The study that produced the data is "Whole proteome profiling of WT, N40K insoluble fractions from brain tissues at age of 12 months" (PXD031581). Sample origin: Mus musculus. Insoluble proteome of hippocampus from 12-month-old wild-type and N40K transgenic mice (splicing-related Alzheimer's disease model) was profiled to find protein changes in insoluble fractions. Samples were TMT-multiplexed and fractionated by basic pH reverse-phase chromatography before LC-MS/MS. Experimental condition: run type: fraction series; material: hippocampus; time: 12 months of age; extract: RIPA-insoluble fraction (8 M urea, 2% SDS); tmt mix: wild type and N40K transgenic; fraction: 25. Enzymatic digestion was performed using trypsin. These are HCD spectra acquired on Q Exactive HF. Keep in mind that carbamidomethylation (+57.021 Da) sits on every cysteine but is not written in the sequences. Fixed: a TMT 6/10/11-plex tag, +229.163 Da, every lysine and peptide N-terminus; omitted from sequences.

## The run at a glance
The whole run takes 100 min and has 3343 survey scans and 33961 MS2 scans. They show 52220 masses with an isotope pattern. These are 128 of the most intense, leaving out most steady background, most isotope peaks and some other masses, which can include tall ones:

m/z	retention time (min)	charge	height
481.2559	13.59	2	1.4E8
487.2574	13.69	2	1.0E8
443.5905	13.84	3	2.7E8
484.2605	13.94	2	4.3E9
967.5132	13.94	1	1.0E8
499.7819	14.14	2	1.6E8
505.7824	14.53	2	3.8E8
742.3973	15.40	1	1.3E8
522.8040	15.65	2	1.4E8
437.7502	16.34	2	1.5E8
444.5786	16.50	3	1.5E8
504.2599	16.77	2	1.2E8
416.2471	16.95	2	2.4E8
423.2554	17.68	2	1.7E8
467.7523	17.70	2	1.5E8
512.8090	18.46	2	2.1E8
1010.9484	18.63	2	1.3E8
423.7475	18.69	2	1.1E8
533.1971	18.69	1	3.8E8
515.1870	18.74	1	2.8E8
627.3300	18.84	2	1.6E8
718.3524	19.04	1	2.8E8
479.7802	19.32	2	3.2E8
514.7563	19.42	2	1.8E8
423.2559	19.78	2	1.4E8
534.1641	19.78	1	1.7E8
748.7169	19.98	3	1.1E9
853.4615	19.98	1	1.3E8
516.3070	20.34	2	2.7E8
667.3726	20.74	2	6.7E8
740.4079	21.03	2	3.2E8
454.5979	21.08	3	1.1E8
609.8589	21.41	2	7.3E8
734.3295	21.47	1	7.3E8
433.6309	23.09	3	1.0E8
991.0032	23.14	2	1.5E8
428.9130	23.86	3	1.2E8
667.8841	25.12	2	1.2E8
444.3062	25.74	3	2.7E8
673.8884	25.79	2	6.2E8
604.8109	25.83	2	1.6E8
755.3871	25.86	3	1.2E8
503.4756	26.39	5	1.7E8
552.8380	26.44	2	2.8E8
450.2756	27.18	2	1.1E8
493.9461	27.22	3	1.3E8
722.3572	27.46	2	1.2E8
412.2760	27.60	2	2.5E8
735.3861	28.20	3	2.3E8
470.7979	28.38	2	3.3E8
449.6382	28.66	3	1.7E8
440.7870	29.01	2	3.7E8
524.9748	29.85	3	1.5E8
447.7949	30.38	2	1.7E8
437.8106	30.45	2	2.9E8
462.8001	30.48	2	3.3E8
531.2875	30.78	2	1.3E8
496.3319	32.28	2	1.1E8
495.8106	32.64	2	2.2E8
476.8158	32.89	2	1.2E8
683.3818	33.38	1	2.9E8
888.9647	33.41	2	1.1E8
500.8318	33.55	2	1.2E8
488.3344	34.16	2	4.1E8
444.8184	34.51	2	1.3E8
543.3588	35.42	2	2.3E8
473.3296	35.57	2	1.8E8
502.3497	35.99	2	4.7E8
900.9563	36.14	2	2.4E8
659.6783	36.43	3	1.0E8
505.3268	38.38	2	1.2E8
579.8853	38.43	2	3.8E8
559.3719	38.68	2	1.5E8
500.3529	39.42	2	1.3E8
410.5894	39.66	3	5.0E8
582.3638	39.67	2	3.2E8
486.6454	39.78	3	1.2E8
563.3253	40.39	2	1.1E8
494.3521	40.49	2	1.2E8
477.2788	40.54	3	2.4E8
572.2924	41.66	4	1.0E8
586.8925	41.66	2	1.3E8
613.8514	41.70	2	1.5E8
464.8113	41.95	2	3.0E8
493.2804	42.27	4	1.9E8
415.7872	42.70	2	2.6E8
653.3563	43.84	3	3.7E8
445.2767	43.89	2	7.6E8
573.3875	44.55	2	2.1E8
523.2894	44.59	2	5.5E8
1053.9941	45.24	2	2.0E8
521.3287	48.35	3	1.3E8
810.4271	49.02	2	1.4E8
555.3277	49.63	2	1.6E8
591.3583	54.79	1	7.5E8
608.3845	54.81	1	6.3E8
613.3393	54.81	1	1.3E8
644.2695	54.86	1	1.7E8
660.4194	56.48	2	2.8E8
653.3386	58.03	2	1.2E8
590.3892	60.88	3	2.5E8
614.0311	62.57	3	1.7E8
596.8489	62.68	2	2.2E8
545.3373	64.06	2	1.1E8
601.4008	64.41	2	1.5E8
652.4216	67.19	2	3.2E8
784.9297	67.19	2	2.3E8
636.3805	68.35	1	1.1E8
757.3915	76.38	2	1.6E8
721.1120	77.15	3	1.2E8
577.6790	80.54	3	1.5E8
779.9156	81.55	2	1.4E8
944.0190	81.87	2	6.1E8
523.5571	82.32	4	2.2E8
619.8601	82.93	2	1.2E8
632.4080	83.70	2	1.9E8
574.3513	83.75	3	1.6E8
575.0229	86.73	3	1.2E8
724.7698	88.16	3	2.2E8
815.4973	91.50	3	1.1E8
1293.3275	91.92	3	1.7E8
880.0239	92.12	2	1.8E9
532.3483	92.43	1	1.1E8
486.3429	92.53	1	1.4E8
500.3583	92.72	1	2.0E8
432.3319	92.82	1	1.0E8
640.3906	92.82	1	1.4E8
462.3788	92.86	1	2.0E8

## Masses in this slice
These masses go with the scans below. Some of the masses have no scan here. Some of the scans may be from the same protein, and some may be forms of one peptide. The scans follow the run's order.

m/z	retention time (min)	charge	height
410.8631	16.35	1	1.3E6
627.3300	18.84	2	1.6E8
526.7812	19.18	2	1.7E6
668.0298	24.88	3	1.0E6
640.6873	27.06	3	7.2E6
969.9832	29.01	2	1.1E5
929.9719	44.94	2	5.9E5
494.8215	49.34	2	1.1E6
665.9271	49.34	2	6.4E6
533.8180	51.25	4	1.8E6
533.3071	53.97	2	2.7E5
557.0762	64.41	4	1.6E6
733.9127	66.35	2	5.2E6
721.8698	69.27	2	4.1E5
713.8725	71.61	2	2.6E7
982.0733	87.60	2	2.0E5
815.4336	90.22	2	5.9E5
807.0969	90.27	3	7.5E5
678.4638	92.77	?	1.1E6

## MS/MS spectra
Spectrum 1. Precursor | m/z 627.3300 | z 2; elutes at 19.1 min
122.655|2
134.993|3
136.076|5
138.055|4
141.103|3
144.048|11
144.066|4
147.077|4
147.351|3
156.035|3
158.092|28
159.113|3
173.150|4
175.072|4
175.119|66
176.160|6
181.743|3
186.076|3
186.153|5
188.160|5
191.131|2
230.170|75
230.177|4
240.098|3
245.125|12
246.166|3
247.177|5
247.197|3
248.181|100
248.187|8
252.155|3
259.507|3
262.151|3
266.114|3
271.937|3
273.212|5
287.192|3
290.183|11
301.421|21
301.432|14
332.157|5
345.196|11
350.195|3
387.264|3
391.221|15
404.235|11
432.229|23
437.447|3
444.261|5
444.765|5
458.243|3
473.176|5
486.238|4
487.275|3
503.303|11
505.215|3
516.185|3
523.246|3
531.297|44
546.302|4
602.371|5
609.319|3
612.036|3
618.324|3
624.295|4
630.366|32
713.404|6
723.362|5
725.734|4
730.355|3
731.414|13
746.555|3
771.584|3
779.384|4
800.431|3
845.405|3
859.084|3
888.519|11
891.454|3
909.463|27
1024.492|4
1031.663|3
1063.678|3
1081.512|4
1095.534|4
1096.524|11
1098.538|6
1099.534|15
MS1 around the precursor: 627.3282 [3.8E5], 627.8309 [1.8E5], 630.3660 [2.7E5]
Top hit: DSVVTSSSSR
Posterior probability: 0.99
Protein: Nidogen-2 (Nid2, O88322)
Assignments:
158.092 y(1)-NH3
175.119 y(1)
230.170 cleaved tag
245.125 y(2)-NH3
262.151 y(2)
332.157 y(3)-NH3
345.196 b(1)
404.235 a(2)
432.229 b(2)
503.303 a(3)
523.246 y(5)
531.297 b(3)
602.371 a(4)
618.324 prec-H2O^2+
624.295 y(6)
630.366 b(4)
713.404 b(5)-H2O
723.362 y(7)
731.414 b(5)
800.431 b(6)-H2O
891.454 y(9)-H2O
909.463 y(9)

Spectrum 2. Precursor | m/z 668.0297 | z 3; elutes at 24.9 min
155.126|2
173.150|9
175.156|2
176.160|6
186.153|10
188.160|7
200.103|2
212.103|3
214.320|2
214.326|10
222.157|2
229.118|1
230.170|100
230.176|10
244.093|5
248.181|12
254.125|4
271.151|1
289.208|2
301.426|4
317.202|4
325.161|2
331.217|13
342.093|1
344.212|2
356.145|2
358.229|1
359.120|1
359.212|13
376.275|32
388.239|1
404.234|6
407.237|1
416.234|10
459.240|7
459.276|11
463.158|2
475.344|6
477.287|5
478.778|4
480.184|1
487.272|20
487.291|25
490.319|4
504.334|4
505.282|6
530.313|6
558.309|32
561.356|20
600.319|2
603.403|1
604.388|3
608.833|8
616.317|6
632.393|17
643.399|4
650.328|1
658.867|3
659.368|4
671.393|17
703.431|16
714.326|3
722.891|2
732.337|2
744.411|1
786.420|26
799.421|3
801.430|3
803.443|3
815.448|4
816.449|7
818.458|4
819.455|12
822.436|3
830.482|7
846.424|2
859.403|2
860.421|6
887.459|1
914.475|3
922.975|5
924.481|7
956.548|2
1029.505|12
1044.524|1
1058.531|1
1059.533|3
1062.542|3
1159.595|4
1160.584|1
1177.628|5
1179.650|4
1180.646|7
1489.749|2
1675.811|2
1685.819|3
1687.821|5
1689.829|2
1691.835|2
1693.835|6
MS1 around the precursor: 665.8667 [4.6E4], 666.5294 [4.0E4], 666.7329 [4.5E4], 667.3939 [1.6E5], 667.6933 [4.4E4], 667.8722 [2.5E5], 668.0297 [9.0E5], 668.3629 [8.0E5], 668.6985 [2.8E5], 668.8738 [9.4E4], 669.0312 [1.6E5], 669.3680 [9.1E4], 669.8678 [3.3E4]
Top hit: EGAALDQDNRAAGQK
Posterior probability: 0.99
Protein: Microtubule-associated protein 1A (Map1a, Q9QYR6)
Assignments:
200.103 int GAA
229.118 int LD
230.170 cleaved tag
244.093 int DQ
271.151 int NR
331.217 a(1)
359.120 int DQD
359.212 b(1)
376.275 y(1)
388.239 a(2)
416.234 b(2)
459.276 a(3)
478.778 y(7)-NH3^2+
487.272 b(3)
487.291 y(7)^2+
504.334 y(2)
530.313 a(4)
558.309 b(4)
561.356 y(3)
600.319 y(9)-NH3^2+
608.833 y(9)^2+
632.393 y(4)
643.399 a(5)
650.328 b(10)^2+
671.393 b(5)
703.431 y(5)
722.891 y(11)^2+
786.420 b(6)
822.436 y(14)^2+
914.475 b(7)
956.548 y(7)-NH3
1029.505 b(8)
Probable second peptide in the scan: SSTPEEVK/2 at m/z 667.88, with b(2) 404.234, y(2) 475.344, b(3) 505.282, y(3) 604.388, y(5) 830.482, b(6) 860.421

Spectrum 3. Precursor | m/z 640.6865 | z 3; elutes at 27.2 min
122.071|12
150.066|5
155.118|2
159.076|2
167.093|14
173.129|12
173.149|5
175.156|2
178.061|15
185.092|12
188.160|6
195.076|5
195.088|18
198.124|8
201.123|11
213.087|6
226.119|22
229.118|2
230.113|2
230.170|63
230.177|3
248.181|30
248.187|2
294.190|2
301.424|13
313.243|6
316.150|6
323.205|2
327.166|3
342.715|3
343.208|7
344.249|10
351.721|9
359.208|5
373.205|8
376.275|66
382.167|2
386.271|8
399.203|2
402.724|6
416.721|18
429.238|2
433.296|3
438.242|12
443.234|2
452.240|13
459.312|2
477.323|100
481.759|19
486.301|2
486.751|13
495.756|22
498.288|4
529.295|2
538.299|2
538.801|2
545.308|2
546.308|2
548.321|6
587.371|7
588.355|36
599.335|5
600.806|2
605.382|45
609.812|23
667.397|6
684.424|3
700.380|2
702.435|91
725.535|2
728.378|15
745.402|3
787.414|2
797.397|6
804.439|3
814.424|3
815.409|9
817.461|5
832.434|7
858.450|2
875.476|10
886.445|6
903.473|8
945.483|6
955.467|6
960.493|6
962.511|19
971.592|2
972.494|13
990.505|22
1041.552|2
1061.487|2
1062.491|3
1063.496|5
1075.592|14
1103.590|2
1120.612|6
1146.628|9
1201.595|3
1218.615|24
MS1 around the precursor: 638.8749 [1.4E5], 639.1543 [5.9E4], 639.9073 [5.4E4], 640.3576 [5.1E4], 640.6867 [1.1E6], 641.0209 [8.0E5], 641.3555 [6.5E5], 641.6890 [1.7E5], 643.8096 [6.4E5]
Top hit: RETESASLDPQTK
Posterior probability: 0.99
Protein: Nidogen-2 (Nid2, O88322)
Assignments:
159.076 int SA
173.129 int SL-CO
185.092 int DP-CO
198.124 int PQ-CO
201.123 int SL
213.087 int DP
226.119 int PQ
229.118 int LD
230.113 int QT
230.170 cleaved tag
294.190 y(3)-H2O^2+
316.150 int SLD
327.166 int PQT
342.715 y(4)-H2O^2+
343.208 y(4)-NH3^2+
351.721 y(4)^2+
373.205 b(4)^2+
376.275 y(1)
386.271 b(1)
416.721 b(5)^2+
443.234 b(6)-H2O^2+
452.240 b(6)^2+
459.312 y(2)-H2O
477.323 y(2)
486.751 b(7)-H2O^2+
495.756 b(7)^2+
498.288 b(2)-NH3
587.371 y(3)-H2O
599.335 b(3)-NH3
600.806 b(9)-H2O^2+
605.382 y(3)
609.812 b(9)^2+
684.424 y(4)-H2O
702.435 y(4)
728.378 b(4)-NH3
745.402 b(4)
804.439 a(5)
814.424 b(5)-H2O
815.409 b(5)-NH3
817.461 y(5)
832.434 b(5)
875.476 a(6)
886.445 b(6)-NH3
903.473 b(6)
962.511 a(7)
972.494 b(7)-H2O
990.505 b(7)
1075.592 a(8)
1103.590 b(8)
1201.595 b(9)-NH3
1218.615 b(9)

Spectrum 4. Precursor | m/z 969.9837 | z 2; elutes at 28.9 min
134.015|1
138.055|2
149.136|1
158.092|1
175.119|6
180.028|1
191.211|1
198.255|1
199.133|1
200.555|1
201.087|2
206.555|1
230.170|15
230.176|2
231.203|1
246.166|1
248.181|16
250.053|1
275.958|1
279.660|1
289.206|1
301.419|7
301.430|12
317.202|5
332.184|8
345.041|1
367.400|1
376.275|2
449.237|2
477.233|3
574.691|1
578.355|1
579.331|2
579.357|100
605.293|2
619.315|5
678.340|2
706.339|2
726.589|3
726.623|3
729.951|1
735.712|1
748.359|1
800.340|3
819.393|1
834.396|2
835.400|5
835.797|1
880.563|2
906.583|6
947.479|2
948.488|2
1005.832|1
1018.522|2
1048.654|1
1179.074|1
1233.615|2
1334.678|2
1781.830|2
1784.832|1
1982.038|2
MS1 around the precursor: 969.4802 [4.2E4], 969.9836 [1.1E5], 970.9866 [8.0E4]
Top hit: SCQTAGIATAESSAQAR via the M+1 peak
Posterior probability: 0.90
Protein: Cytoplasmic dynein 2 intermediate chain 2 (Dync2i2, Q5U4F6)
Assignments:
158.092 y(1)-NH3
175.119 y(1)
230.170 cleaved tag
289.206 a(1)
317.202 b(1)
449.237 a(2)
477.233 b(2)
605.293 b(3)
619.315 y(6)
678.340 a(4)
706.339 b(4)
748.359 y(7)
819.393 y(8)
834.396 b(6)
835.400 b(6) isotope
947.479 b(7)
948.488 b(7) isotope
1018.522 b(8)

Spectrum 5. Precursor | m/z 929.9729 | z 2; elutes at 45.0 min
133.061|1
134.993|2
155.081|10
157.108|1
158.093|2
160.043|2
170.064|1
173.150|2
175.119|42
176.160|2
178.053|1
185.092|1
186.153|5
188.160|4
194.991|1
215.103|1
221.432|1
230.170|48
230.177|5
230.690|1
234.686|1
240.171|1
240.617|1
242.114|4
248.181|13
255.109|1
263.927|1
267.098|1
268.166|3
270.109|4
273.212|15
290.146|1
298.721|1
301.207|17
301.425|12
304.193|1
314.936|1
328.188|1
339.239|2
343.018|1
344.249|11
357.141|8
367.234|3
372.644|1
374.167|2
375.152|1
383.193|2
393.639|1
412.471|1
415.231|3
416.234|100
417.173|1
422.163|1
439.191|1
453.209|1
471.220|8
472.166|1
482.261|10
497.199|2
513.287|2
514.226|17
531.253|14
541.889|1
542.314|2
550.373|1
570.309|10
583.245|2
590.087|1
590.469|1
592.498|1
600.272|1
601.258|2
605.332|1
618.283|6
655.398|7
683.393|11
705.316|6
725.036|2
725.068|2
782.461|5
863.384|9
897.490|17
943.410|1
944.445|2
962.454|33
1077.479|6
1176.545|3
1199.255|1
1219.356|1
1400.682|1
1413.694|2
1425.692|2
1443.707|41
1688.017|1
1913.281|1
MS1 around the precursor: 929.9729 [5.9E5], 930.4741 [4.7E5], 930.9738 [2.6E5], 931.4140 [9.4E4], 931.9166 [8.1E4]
Top hit: ADPGLVDVGTSSPGSDR
Posterior probability: 0.99
Protein: Nidogen-2 (Nid2, O88322)
Assignments:
155.081 int PG
157.108 y(1)-H2O
158.093 y(1)-NH3
175.119 y(1)
185.092 int SP
215.103 int VD
230.170 cleaved tag
242.114 int SPG
268.166 int PGL
270.109 int DPG
273.212 a(1)
290.146 y(2)
301.207 b(1)
328.188 int LVD
357.141 int PGSD
367.234 int PGLV
383.193 int DPGL
416.234 b(2)
417.173 y(4)-NH3
482.261 int PGLVD
513.287 b(3)
514.226 y(5)-NH3
531.253 y(5)
542.314 a(4)
570.309 b(4)
600.272 y(6)-H2O
601.258 y(6)-NH3
618.283 y(6)
655.398 a(5)
683.393 b(5)
705.316 y(7)
782.461 b(6)
863.384 y(9)
897.490 b(7)
944.445 y(10)-H2O
962.454 y(10)
1077.479 y(11)
1176.545 y(12)
1425.692 y(15)-H2O
1443.707 y(15)

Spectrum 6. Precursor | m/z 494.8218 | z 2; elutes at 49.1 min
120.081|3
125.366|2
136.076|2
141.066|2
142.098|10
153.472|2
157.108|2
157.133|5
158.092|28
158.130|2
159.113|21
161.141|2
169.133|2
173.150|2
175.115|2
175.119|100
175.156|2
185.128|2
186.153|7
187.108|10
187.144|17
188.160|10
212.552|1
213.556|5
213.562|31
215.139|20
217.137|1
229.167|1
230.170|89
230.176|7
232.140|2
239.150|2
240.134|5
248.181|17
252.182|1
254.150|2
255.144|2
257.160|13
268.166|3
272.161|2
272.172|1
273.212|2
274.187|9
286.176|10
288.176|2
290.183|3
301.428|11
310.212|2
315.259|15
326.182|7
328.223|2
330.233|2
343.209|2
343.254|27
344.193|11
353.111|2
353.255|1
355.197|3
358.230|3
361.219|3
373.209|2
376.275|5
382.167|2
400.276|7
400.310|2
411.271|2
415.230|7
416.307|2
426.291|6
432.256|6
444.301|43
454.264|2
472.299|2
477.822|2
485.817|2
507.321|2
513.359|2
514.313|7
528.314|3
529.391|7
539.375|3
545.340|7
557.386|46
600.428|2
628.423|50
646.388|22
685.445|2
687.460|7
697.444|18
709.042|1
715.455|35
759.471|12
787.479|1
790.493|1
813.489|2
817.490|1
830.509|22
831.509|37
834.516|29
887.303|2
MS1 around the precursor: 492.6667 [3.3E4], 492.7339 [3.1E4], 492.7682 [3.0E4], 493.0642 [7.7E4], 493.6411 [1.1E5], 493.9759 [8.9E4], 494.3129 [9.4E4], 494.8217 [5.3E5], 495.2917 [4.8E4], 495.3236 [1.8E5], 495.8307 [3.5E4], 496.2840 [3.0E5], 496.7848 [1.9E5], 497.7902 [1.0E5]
Top hit: LTLASVR
Posterior probability: 0.99
Protein: Neurexin-1 (Nrxn1, Q9CS84)
Assignments:
157.108 y(1)-H2O
157.133 int LA-CO
158.092 y(1)-NH3
159.113 int SV-CO
175.119 y(1)
185.128 int LA
187.108 int SV
187.144 int TL-CO
215.139 int TL
230.170 cleaved tag
254.150 int LAS-H2O
257.160 y(2)-NH3
268.166 int TLA-H2O
272.161 int LAS
274.187 y(2)
286.176 int TLA
315.259 a(1)
343.209 y(3)-H2O
343.254 b(1)
344.193 y(3)-NH3
361.219 y(3)
373.209 int TLAS
415.230 y(4)-NH3
416.307 a(2)
426.291 b(2)-H2O
432.256 y(4)
444.301 b(2)
485.817 prec-H2O^2+
528.314 y(5)-NH3
529.391 a(3)
539.375 b(3)-H2O
545.340 y(5)
557.386 b(3)
600.428 a(4)
628.423 b(4)
646.388 y(6)
687.460 a(5)
697.444 b(5)-H2O
715.455 b(5)

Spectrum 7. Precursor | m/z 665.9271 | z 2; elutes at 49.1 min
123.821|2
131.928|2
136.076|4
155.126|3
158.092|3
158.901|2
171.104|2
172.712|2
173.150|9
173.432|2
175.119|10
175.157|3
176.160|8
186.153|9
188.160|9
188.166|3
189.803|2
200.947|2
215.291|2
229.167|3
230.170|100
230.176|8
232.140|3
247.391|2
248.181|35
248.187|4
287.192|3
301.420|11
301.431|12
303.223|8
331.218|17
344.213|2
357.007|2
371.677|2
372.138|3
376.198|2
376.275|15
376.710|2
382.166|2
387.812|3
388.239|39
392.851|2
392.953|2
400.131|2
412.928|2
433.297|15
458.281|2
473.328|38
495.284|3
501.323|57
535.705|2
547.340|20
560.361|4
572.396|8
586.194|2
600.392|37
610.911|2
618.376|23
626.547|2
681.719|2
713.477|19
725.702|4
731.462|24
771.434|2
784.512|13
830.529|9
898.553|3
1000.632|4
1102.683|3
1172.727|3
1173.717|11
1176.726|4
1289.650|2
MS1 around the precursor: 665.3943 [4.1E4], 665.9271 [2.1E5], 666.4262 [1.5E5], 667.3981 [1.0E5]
Top hit: TGIVLANGK
Posterior probability: 0.99
Protein: Microtubule-associated protein 1A (Map1a, Q9QYR6)
Assignments:
230.170 cleaved tag
303.223 a(1)
331.218 b(1)
376.275 y(1)
388.239 b(2)
433.297 y(2)
473.328 a(3)
501.323 b(3)
547.340 y(3)
572.396 a(4)
600.392 b(4)
618.376 y(4)
713.477 b(5)
731.462 y(5)
784.512 b(6)
830.529 y(6)
898.553 b(7)
1000.632 y(8)

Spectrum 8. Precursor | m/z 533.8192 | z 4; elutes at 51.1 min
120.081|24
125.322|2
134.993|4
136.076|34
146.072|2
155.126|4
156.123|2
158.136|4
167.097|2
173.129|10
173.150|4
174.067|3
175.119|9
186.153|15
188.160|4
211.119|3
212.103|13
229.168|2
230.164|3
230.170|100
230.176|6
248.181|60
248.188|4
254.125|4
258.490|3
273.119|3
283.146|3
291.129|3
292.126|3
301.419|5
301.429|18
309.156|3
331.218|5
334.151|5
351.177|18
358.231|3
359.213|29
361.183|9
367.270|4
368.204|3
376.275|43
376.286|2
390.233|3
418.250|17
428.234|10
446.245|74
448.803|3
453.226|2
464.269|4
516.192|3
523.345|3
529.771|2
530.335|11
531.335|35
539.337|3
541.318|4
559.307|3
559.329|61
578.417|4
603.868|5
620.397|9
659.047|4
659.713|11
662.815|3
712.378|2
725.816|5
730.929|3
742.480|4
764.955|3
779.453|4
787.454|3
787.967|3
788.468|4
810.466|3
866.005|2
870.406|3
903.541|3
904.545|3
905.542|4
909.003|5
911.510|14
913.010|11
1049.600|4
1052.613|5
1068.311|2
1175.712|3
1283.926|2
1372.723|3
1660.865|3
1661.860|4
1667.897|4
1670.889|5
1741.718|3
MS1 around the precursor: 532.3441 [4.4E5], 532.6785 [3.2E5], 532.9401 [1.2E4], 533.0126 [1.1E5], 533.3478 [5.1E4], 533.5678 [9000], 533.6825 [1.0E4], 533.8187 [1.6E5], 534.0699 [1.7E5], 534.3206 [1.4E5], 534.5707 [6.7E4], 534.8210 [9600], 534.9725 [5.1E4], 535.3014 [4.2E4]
Top hit: ESIPNRFYYKK
Posterior probability: 0.99
Protein: Glycerophosphocholine cholinephosphodiesterase ENPP6 (Enpp6, Q8BGN3)
Assignments:
120.081 imm F
136.076 imm Y
212.103 int PN
230.170 cleaved tag
331.218 a(1)
359.213 b(1)
367.270 y(2)^2+
368.204 int PNR
376.275 y(1)
418.250 a(2)
428.234 b(2)-H2O
446.245 b(2)
448.803 y(3)^2+
530.335 y(4)^2+
531.335 a(3)
541.318 b(3)-H2O
559.329 b(3)
603.868 y(5)^2+

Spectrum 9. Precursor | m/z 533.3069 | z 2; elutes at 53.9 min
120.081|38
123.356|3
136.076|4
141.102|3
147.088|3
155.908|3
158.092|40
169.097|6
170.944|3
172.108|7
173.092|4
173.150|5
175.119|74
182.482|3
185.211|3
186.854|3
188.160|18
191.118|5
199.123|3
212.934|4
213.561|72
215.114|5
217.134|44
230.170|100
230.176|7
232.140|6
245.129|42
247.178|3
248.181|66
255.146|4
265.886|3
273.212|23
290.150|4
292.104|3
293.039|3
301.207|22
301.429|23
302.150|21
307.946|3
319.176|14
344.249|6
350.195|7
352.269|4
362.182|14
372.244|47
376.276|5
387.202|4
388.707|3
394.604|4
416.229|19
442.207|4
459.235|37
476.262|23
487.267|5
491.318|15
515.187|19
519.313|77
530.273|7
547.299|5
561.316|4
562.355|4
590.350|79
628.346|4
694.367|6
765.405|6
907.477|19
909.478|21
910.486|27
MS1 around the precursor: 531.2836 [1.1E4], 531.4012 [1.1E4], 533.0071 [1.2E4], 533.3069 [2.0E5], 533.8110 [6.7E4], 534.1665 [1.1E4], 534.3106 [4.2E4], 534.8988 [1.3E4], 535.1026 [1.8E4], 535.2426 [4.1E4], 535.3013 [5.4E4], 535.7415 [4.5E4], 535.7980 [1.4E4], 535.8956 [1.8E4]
Top hit: AAFAPFGR
Posterior probability: 0.99
Protein: Cytotoxic granule associated RNA binding protein TIA1 (Tia1, P52912)
Assignments:
120.081 imm F
141.102 int AP-CO
158.092 y(1)-NH3
169.097 int AP
175.119 y(1)
215.114 y(2)-NH3
217.134 int PF-CO
230.170 cleaved tag
232.140 y(2)
245.129 int PF
273.212 a(1)
290.150 int AFA
301.207 b(1)
302.150 int PFG
344.249 a(2)
362.182 y(3)-NH3
372.244 b(2)
387.202 int AFAP
459.235 y(4)-NH3
476.262 y(4)
491.318 a(3)
519.313 b(3)
530.273 y(5)-NH3
547.299 y(5)
562.355 a(4)
590.350 b(4)
694.367 y(6)
765.405 y(7)

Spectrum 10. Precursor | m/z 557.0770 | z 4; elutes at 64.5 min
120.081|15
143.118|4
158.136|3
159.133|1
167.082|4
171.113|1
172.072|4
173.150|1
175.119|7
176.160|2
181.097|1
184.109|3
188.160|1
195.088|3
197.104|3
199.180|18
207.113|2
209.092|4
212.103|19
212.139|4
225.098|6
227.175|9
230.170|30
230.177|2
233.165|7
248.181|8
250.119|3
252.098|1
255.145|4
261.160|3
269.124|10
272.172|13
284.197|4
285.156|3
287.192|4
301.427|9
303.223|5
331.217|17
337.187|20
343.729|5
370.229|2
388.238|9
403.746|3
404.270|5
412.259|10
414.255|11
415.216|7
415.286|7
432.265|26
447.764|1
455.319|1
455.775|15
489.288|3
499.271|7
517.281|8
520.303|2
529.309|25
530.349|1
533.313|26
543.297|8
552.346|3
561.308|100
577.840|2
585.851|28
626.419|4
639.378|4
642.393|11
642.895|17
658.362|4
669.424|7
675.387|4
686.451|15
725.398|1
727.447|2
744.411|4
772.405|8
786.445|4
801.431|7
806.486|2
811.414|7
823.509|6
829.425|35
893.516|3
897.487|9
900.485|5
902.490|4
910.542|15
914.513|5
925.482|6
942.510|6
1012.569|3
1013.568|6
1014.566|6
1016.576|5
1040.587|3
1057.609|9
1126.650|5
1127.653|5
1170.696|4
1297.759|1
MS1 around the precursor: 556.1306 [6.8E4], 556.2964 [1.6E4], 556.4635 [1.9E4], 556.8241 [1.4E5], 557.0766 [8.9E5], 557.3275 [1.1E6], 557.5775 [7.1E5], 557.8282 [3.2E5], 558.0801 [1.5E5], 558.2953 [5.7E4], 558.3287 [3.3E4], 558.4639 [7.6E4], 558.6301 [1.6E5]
Top hit: TTEPNGLILFSHGKPR
Posterior probability: 0.99
Protein: Neurexin-1 (Nrxn1, Q9CS84)
Assignments:
120.081 imm F
143.118 int GL-CO
171.113 int GL
172.072 int NG
175.119 y(1)
184.109 int PN-CO
195.088 int HG
197.104 int SH-CO
199.180 int LI-CO
212.103 int PN
225.098 int SH
227.175 int LI
230.170 cleaved tag
233.165 int LF-CO
255.145 y(2)-NH3
261.160 int LF
269.124 int PNG
272.172 y(2)
284.197 int GLI
285.156 int NGL
303.223 a(1)
331.217 b(1)
343.729 y(4)^2+
403.746 y(5)-NH3^2+
404.270 a(2)
412.259 y(5)^2+
414.255 b(2)-H2O
415.286 int GK
432.265 b(2)
455.319 int KP
455.775 y(6)^2+
520.303 y(7)-H2O^2+
529.309 y(7)^2+
533.313 a(3)
543.297 b(3)-H2O
552.346 int HGK
561.308 b(3)
585.851 y(8)^2+
639.378 int SHGK
642.393 y(9)^2+
658.362 b(4)
669.424 y(4)-NH3
686.451 y(4)
727.447 y(11)^2+
744.411 a(5)
772.405 b(5)
801.431 a(6)
806.486 y(5)-NH3
811.414 b(6)-H2O
823.509 y(5)
829.425 b(6)
893.516 y(6)-NH3
910.542 y(6)
914.513 a(7)
925.482 b(7)-NH3
942.510 b(7)
1040.587 y(7)-NH3
1057.609 y(7)
1170.696 y(8)

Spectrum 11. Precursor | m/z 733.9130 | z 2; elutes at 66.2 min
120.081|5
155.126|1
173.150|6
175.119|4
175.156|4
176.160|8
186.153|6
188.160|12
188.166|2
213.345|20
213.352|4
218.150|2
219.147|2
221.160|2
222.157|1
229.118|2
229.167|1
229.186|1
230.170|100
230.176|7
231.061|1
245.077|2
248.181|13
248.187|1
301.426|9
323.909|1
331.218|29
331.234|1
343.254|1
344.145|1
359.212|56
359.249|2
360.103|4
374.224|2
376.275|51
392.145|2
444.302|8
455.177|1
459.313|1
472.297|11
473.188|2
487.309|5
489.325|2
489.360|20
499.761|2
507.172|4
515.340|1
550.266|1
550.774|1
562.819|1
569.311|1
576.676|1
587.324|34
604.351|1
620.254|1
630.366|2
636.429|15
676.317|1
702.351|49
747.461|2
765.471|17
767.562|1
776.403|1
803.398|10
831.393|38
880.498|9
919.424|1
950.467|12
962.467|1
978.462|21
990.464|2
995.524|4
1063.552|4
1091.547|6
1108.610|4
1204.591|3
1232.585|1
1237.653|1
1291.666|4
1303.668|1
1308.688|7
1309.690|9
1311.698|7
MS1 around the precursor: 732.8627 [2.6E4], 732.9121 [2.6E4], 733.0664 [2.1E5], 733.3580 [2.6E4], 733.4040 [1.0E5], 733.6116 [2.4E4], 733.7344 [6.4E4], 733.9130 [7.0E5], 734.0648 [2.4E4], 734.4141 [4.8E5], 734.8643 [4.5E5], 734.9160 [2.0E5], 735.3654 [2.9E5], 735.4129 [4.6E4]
Top hit: EIDDEFIK
Posterior probability: 0.99
Protein: Atlastin-1 (Atl1, Q8BH66)
Assignments:
120.081 imm F
229.118 int ID
230.170 cleaved tag
231.061 int DD
245.077 int DE
331.218 a(1)
344.145 int IDD
359.212 b(1)
359.249 y(1)-NH3
360.103 int DDE
376.275 y(1)
392.145 int DEF
444.302 a(2)
472.297 b(2)
473.188 int IDDE
489.360 y(2)
507.172 int DDEF
569.311 b(3)-H2O
587.324 b(3)
636.429 y(3)
702.351 b(4)
747.461 y(4)-H2O
765.471 y(4)
803.398 a(5)
831.393 b(5)
880.498 y(5)
950.467 a(6)
978.462 b(6)
995.524 y(6)
1063.552 a(7)
1091.547 b(7)
1108.610 y(7)

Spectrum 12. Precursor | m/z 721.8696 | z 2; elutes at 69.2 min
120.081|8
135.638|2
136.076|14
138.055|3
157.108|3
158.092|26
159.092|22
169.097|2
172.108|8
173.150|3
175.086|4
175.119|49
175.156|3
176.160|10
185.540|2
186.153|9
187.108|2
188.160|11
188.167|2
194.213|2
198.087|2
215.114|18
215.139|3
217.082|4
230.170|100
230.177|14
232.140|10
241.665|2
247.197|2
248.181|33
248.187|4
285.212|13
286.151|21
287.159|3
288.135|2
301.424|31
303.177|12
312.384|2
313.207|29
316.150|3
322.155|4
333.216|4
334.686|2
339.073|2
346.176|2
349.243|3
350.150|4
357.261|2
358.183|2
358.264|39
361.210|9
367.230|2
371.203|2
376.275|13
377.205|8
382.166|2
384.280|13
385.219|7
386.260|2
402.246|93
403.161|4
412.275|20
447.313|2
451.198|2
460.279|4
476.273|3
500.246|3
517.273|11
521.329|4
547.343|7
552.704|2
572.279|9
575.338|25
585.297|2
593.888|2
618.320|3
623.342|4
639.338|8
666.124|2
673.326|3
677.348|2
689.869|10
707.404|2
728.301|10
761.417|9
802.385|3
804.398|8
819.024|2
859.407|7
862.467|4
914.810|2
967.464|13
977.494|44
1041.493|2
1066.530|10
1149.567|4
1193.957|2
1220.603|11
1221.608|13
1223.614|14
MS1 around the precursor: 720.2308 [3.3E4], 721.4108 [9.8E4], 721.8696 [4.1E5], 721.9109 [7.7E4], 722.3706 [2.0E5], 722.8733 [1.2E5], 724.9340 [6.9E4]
Top hit: M[+15.9949]VYWTDVAGR
Posterior probability: 0.99
Protein: Nidogen-2 (Nid2, O88322)
Assignments:
136.076 imm Y
157.108 y(1)-H2O
158.092 y(1)-NH3
159.092 imm W
175.119 y(1)
215.114 y(2)-NH3
230.170 cleaved tag
232.140 y(2)
286.151 y(3)-NH3
303.177 y(3)
316.150 int TDV
377.205 b(1)
385.219 y(4)-NH3
402.246 y(4)
403.161 int WTD
412.275 b(2)-CH4SO
451.198 int YWT
476.273 b(2)
500.246 y(5)-NH3
517.273 y(5)
575.338 b(3)-CH4SO
618.320 y(6)
639.338 b(3)
689.869 prec-CH4SO^2+
761.417 b(4)-CH4SO
804.398 y(7)
862.467 b(5)-CH4SO
967.464 y(8)
977.494 b(6)-CH4SO
1041.493 b(6)
1066.530 y(9)

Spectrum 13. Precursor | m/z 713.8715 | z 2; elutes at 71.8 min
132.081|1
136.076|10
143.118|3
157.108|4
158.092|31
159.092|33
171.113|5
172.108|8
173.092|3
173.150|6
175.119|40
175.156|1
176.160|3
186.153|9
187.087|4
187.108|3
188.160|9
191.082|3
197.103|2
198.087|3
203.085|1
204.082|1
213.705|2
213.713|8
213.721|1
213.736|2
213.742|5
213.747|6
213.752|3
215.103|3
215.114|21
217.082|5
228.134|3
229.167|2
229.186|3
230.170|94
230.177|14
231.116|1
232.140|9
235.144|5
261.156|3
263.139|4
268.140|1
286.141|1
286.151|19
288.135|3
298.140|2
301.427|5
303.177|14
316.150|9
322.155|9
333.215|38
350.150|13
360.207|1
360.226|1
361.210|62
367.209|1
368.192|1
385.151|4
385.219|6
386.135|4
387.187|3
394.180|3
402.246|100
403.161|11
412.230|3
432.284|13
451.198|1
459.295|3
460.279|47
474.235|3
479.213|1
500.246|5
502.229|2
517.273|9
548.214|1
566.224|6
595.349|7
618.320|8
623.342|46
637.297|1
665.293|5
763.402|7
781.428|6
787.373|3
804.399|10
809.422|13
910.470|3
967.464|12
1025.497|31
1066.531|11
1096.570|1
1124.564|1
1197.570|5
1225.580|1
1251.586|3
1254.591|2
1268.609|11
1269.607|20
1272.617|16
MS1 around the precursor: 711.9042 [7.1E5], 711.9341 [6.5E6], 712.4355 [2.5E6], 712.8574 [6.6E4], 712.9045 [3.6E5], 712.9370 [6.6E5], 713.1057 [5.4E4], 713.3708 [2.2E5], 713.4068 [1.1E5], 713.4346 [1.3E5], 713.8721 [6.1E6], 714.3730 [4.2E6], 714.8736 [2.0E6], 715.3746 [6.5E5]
Against scan 12, this peptide measures about 16.00 Da lighter. Recurring here: scan 12's y(2), y(3), y(4), y(5), y(6), y(7), y(8) and y(9). Shifted by that mass: that scan's b(1) to 361.210, b(2) to 460.279, b(3) to 623.342, b(6) to 1025.497.
Top hit: MVYWTDVAGR
Posterior probability: 0.99
Protein: Nidogen-2 (Nid2, O88322)
Assignments:
136.076 imm Y
143.118 int VA-CO
157.108 y(1)-H2O
158.092 y(1)-NH3
159.092 imm W
171.113 int VA
175.119 y(1)
187.108 int DV-CO
215.103 int DV
215.114 y(2)-NH3
217.082 int TD
228.134 int VAG
230.170 cleaved tag
232.140 y(2)
235.144 int VY-CO
263.139 int VY
286.141 int DVA
286.151 y(3)-NH3
288.135 int WT
298.140 int TDV-H2O
303.177 y(3)
316.150 int TDV
322.155 int YW-CO
333.215 a(1)
350.150 int YW
361.210 b(1)
385.151 int WTD-H2O
385.219 y(4)-NH3
387.187 int TDVA
402.246 y(4)
403.161 int WTD
432.284 a(2)
451.198 int YWT
460.279 b(2)
500.246 y(5)-NH3
502.229 int WTDV
517.273 y(5)
566.224 int YWTD
595.349 a(3)
618.320 y(6)
623.342 b(3)
781.428 a(4)
787.373 y(7)-NH3
804.399 y(7)
809.422 b(4)
910.470 b(5)
967.464 y(8)
1025.497 b(6)
1066.531 y(9)
1096.570 a(7)
1124.564 b(7)

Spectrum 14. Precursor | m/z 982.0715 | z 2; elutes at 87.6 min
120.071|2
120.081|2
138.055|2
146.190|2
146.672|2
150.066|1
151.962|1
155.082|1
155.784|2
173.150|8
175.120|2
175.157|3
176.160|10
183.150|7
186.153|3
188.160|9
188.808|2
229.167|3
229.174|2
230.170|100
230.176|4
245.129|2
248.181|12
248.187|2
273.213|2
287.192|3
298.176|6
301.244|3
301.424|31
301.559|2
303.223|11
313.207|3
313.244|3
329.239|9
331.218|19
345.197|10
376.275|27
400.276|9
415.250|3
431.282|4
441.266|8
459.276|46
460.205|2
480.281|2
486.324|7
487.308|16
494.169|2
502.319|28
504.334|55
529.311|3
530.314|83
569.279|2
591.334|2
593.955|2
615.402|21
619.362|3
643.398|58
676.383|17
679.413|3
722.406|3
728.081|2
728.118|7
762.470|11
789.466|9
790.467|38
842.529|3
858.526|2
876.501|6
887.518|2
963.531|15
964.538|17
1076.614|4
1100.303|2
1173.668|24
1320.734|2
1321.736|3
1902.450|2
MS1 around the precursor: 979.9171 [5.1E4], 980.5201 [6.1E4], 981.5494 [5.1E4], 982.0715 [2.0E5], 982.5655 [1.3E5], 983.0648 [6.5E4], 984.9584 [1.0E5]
Top hit: TQAIFPISSLGDQK
Posterior probability: 0.99
Protein: Protein 4.2 (Epb42, P49222)
Assignments:
120.081 imm F
230.170 cleaved tag
245.129 int FP
298.176 int PIS
303.223 a(1)
331.218 b(1)
376.275 y(1)
431.282 a(2)
441.266 b(2)-H2O
459.276 b(2)
486.324 y(2)-H2O
487.308 y(2)-NH3
502.319 a(3)
504.334 y(2)
530.314 b(3)
615.402 a(4)
619.362 y(3)
643.398 b(4)
676.383 y(4)
762.470 a(5)
789.466 y(5)
790.467 b(5)
876.501 y(6)
887.518 b(6)
963.531 y(7)
964.538 y(7) isotope
1076.614 y(8)
1173.668 y(9)
1320.734 y(10)
1321.736 y(10) isotope

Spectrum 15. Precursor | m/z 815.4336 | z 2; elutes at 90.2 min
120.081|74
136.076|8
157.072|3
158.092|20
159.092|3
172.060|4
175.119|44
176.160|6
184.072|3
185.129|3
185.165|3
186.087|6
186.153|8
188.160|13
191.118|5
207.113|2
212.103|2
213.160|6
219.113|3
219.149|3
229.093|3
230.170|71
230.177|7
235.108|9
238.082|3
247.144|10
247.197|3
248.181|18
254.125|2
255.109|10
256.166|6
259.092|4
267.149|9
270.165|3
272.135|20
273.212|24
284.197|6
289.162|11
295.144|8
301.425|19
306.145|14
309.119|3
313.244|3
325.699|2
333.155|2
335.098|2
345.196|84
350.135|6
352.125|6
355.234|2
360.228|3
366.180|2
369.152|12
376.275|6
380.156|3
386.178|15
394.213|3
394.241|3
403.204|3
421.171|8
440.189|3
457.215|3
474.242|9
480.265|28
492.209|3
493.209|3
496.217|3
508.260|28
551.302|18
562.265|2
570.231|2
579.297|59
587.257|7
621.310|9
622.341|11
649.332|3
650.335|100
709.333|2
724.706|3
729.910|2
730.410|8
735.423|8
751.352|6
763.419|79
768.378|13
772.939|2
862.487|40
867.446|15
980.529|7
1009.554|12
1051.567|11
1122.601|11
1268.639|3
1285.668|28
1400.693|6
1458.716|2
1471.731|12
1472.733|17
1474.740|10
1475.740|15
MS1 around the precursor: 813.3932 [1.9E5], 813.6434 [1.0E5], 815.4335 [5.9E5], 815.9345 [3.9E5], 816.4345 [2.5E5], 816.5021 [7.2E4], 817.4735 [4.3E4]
Top hit: DYAAIVFFANNR
Posterior probability: 0.99
Protein: Acidic fibroblast growth factor intracellular-binding protein (Fibp, Q9JI19)
Assignments:
120.081 imm F
136.076 imm Y
158.092 y(1)-NH3
175.119 y(1)
185.129 int AI
185.165 int IV-CO
186.087 int AN
191.118 int FA-CO
207.113 int YA-CO
213.160 int IV
219.113 int FA
219.149 int VF-CO
229.093 int NN
230.170 cleaved tag
235.108 int YA
247.144 int VF
256.166 int AAI
267.149 int FF-CO
272.135 y(2)-NH3
284.197 int AIV
289.162 y(2)
295.144 int FF
306.145 int YAA
333.155 int FAN
345.196 b(1)
355.234 int AAIV
360.228 int IVF
366.180 int FFA
386.178 y(3)-NH3
394.213 int VFF
403.204 y(3)
457.215 y(4)-NH3
474.242 y(4)
480.265 a(2)
508.260 b(2)
551.302 a(3)
579.297 b(3)
621.310 y(5)
622.341 a(4)
650.335 b(4)
735.423 a(5)
751.352 y(6)-NH3
763.419 b(5)
768.378 y(6)
862.487 b(6)
867.446 y(7)
980.529 y(8)
1009.554 b(7)
1051.567 y(9)
1122.601 y(10)
1268.639 y(11)-NH3
1285.668 y(11)

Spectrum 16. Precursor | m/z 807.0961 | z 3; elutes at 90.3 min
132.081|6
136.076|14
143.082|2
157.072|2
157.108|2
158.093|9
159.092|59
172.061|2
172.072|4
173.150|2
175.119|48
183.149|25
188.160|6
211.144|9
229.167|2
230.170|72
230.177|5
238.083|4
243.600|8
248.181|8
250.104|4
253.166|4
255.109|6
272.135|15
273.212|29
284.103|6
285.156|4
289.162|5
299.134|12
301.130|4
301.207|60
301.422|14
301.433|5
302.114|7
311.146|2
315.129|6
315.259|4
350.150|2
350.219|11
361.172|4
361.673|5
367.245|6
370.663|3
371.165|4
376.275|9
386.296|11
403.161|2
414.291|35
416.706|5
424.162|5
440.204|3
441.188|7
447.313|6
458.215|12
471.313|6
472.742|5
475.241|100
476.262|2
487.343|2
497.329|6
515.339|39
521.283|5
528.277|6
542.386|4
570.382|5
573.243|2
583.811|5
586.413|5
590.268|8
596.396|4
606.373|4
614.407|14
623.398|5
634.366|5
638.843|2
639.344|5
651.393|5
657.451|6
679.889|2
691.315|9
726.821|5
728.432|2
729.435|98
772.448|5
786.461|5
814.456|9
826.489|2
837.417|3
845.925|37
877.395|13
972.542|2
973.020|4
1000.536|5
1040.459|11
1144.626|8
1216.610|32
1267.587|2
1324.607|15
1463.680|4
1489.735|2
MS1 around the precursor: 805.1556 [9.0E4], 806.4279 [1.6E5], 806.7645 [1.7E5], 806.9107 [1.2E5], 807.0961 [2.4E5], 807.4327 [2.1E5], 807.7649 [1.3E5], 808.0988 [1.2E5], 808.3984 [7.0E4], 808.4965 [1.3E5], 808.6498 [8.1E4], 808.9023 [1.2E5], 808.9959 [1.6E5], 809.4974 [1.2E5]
Top hit: AITVDPIRGNLYWTDWNR
Posterior probability: 0.99
Protein: Nidogen-2 (Nid2, O88322)
Assignments:
136.076 imm Y
157.108 y(1)-H2O
158.093 y(1)-NH3
159.092 imm W
172.072 int GN
175.119 y(1)
183.149 int PI-CO
211.144 int PI
230.170 cleaved tag
272.135 y(2)-NH3
273.212 a(1)
285.156 int GNL
289.162 y(2)
301.130 int WN
301.207 b(1)
302.114 int DW
350.150 int YW
367.245 int PIR
386.296 a(2)
403.161 int WTD
414.291 b(2)
458.215 y(3)-NH3
475.241 y(3)
487.343 a(3)
497.329 b(3)-H2O
515.339 b(3)
573.243 y(4)-NH3
586.413 a(4)
590.268 y(4)
596.396 b(4)-H2O
614.407 b(4)
651.393 int PIRGNL
691.315 y(5)
729.435 b(5)
826.489 b(6)
837.417 y(13)-NH3^2+
845.925 y(13)^2+
877.395 y(6)
973.020 b(15)^2+
1040.459 y(7)
1267.587 y(9)
1324.607 y(10)
1463.680 y(11)-NH3

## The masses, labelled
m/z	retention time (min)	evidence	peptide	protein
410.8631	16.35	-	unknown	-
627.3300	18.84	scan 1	DSVVTSSSSR	Nid2
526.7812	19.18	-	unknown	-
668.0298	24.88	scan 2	EGAALDQDNRAAGQK	Map1a
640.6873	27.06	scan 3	RETESASLDPQTK	Nid2
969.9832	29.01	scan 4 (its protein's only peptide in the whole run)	SCQTAGIATAESSAQAR via the M+1 peak	Dync2i2 (rests on one peptide)
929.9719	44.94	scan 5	ADPGLVDVGTSSPGSDR	Nid2
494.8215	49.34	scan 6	LTLASVR	Nrxn1
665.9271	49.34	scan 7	TGIVLANGK	Map1a
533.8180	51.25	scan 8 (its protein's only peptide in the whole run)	ESIPNRFYYKK	Enpp6 (rests on one peptide)
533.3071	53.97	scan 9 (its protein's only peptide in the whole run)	AAFAPFGR	Tia1 (rests on one peptide)
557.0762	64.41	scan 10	TTEPNGLILFSHGKPR	Nrxn1
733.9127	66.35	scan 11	EIDDEFIK	Atl1
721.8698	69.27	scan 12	M[+15.9949]VYWTDVAGR	Nid2
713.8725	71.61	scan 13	MVYWTDVAGR	Nid2
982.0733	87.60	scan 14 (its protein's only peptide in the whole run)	TQAIFPISSLGDQK	Epb42 (rests on one peptide)
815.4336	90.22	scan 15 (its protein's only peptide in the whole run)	DYAAIVFFANNR	Fibp (rests on one peptide)
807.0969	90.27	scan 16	AITVDPIRGNLYWTDWNR	Nid2
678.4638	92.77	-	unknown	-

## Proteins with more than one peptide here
- Scans 1, 3, 5, 12, 13 and 16: 5 peptides of Nidogen-2 (Nid2, O88322). These scans cover residues 350-366, 382-394, 697-706, 1183-1192 and 1261-1278 of its 1403 residues.
- Scans 2 and 7: 2 peptides of Microtubule-associated protein 1A (Map1a, Q9QYR6). These scans cover residues 227-235 and 1533-1547 of its 2776 residues.
- Scans 6 and 10: 2 peptides of Neurexin-1 (Nrxn1, Q9CS84). These scans cover residues 169-175 and 517-532 of its 1514 residues.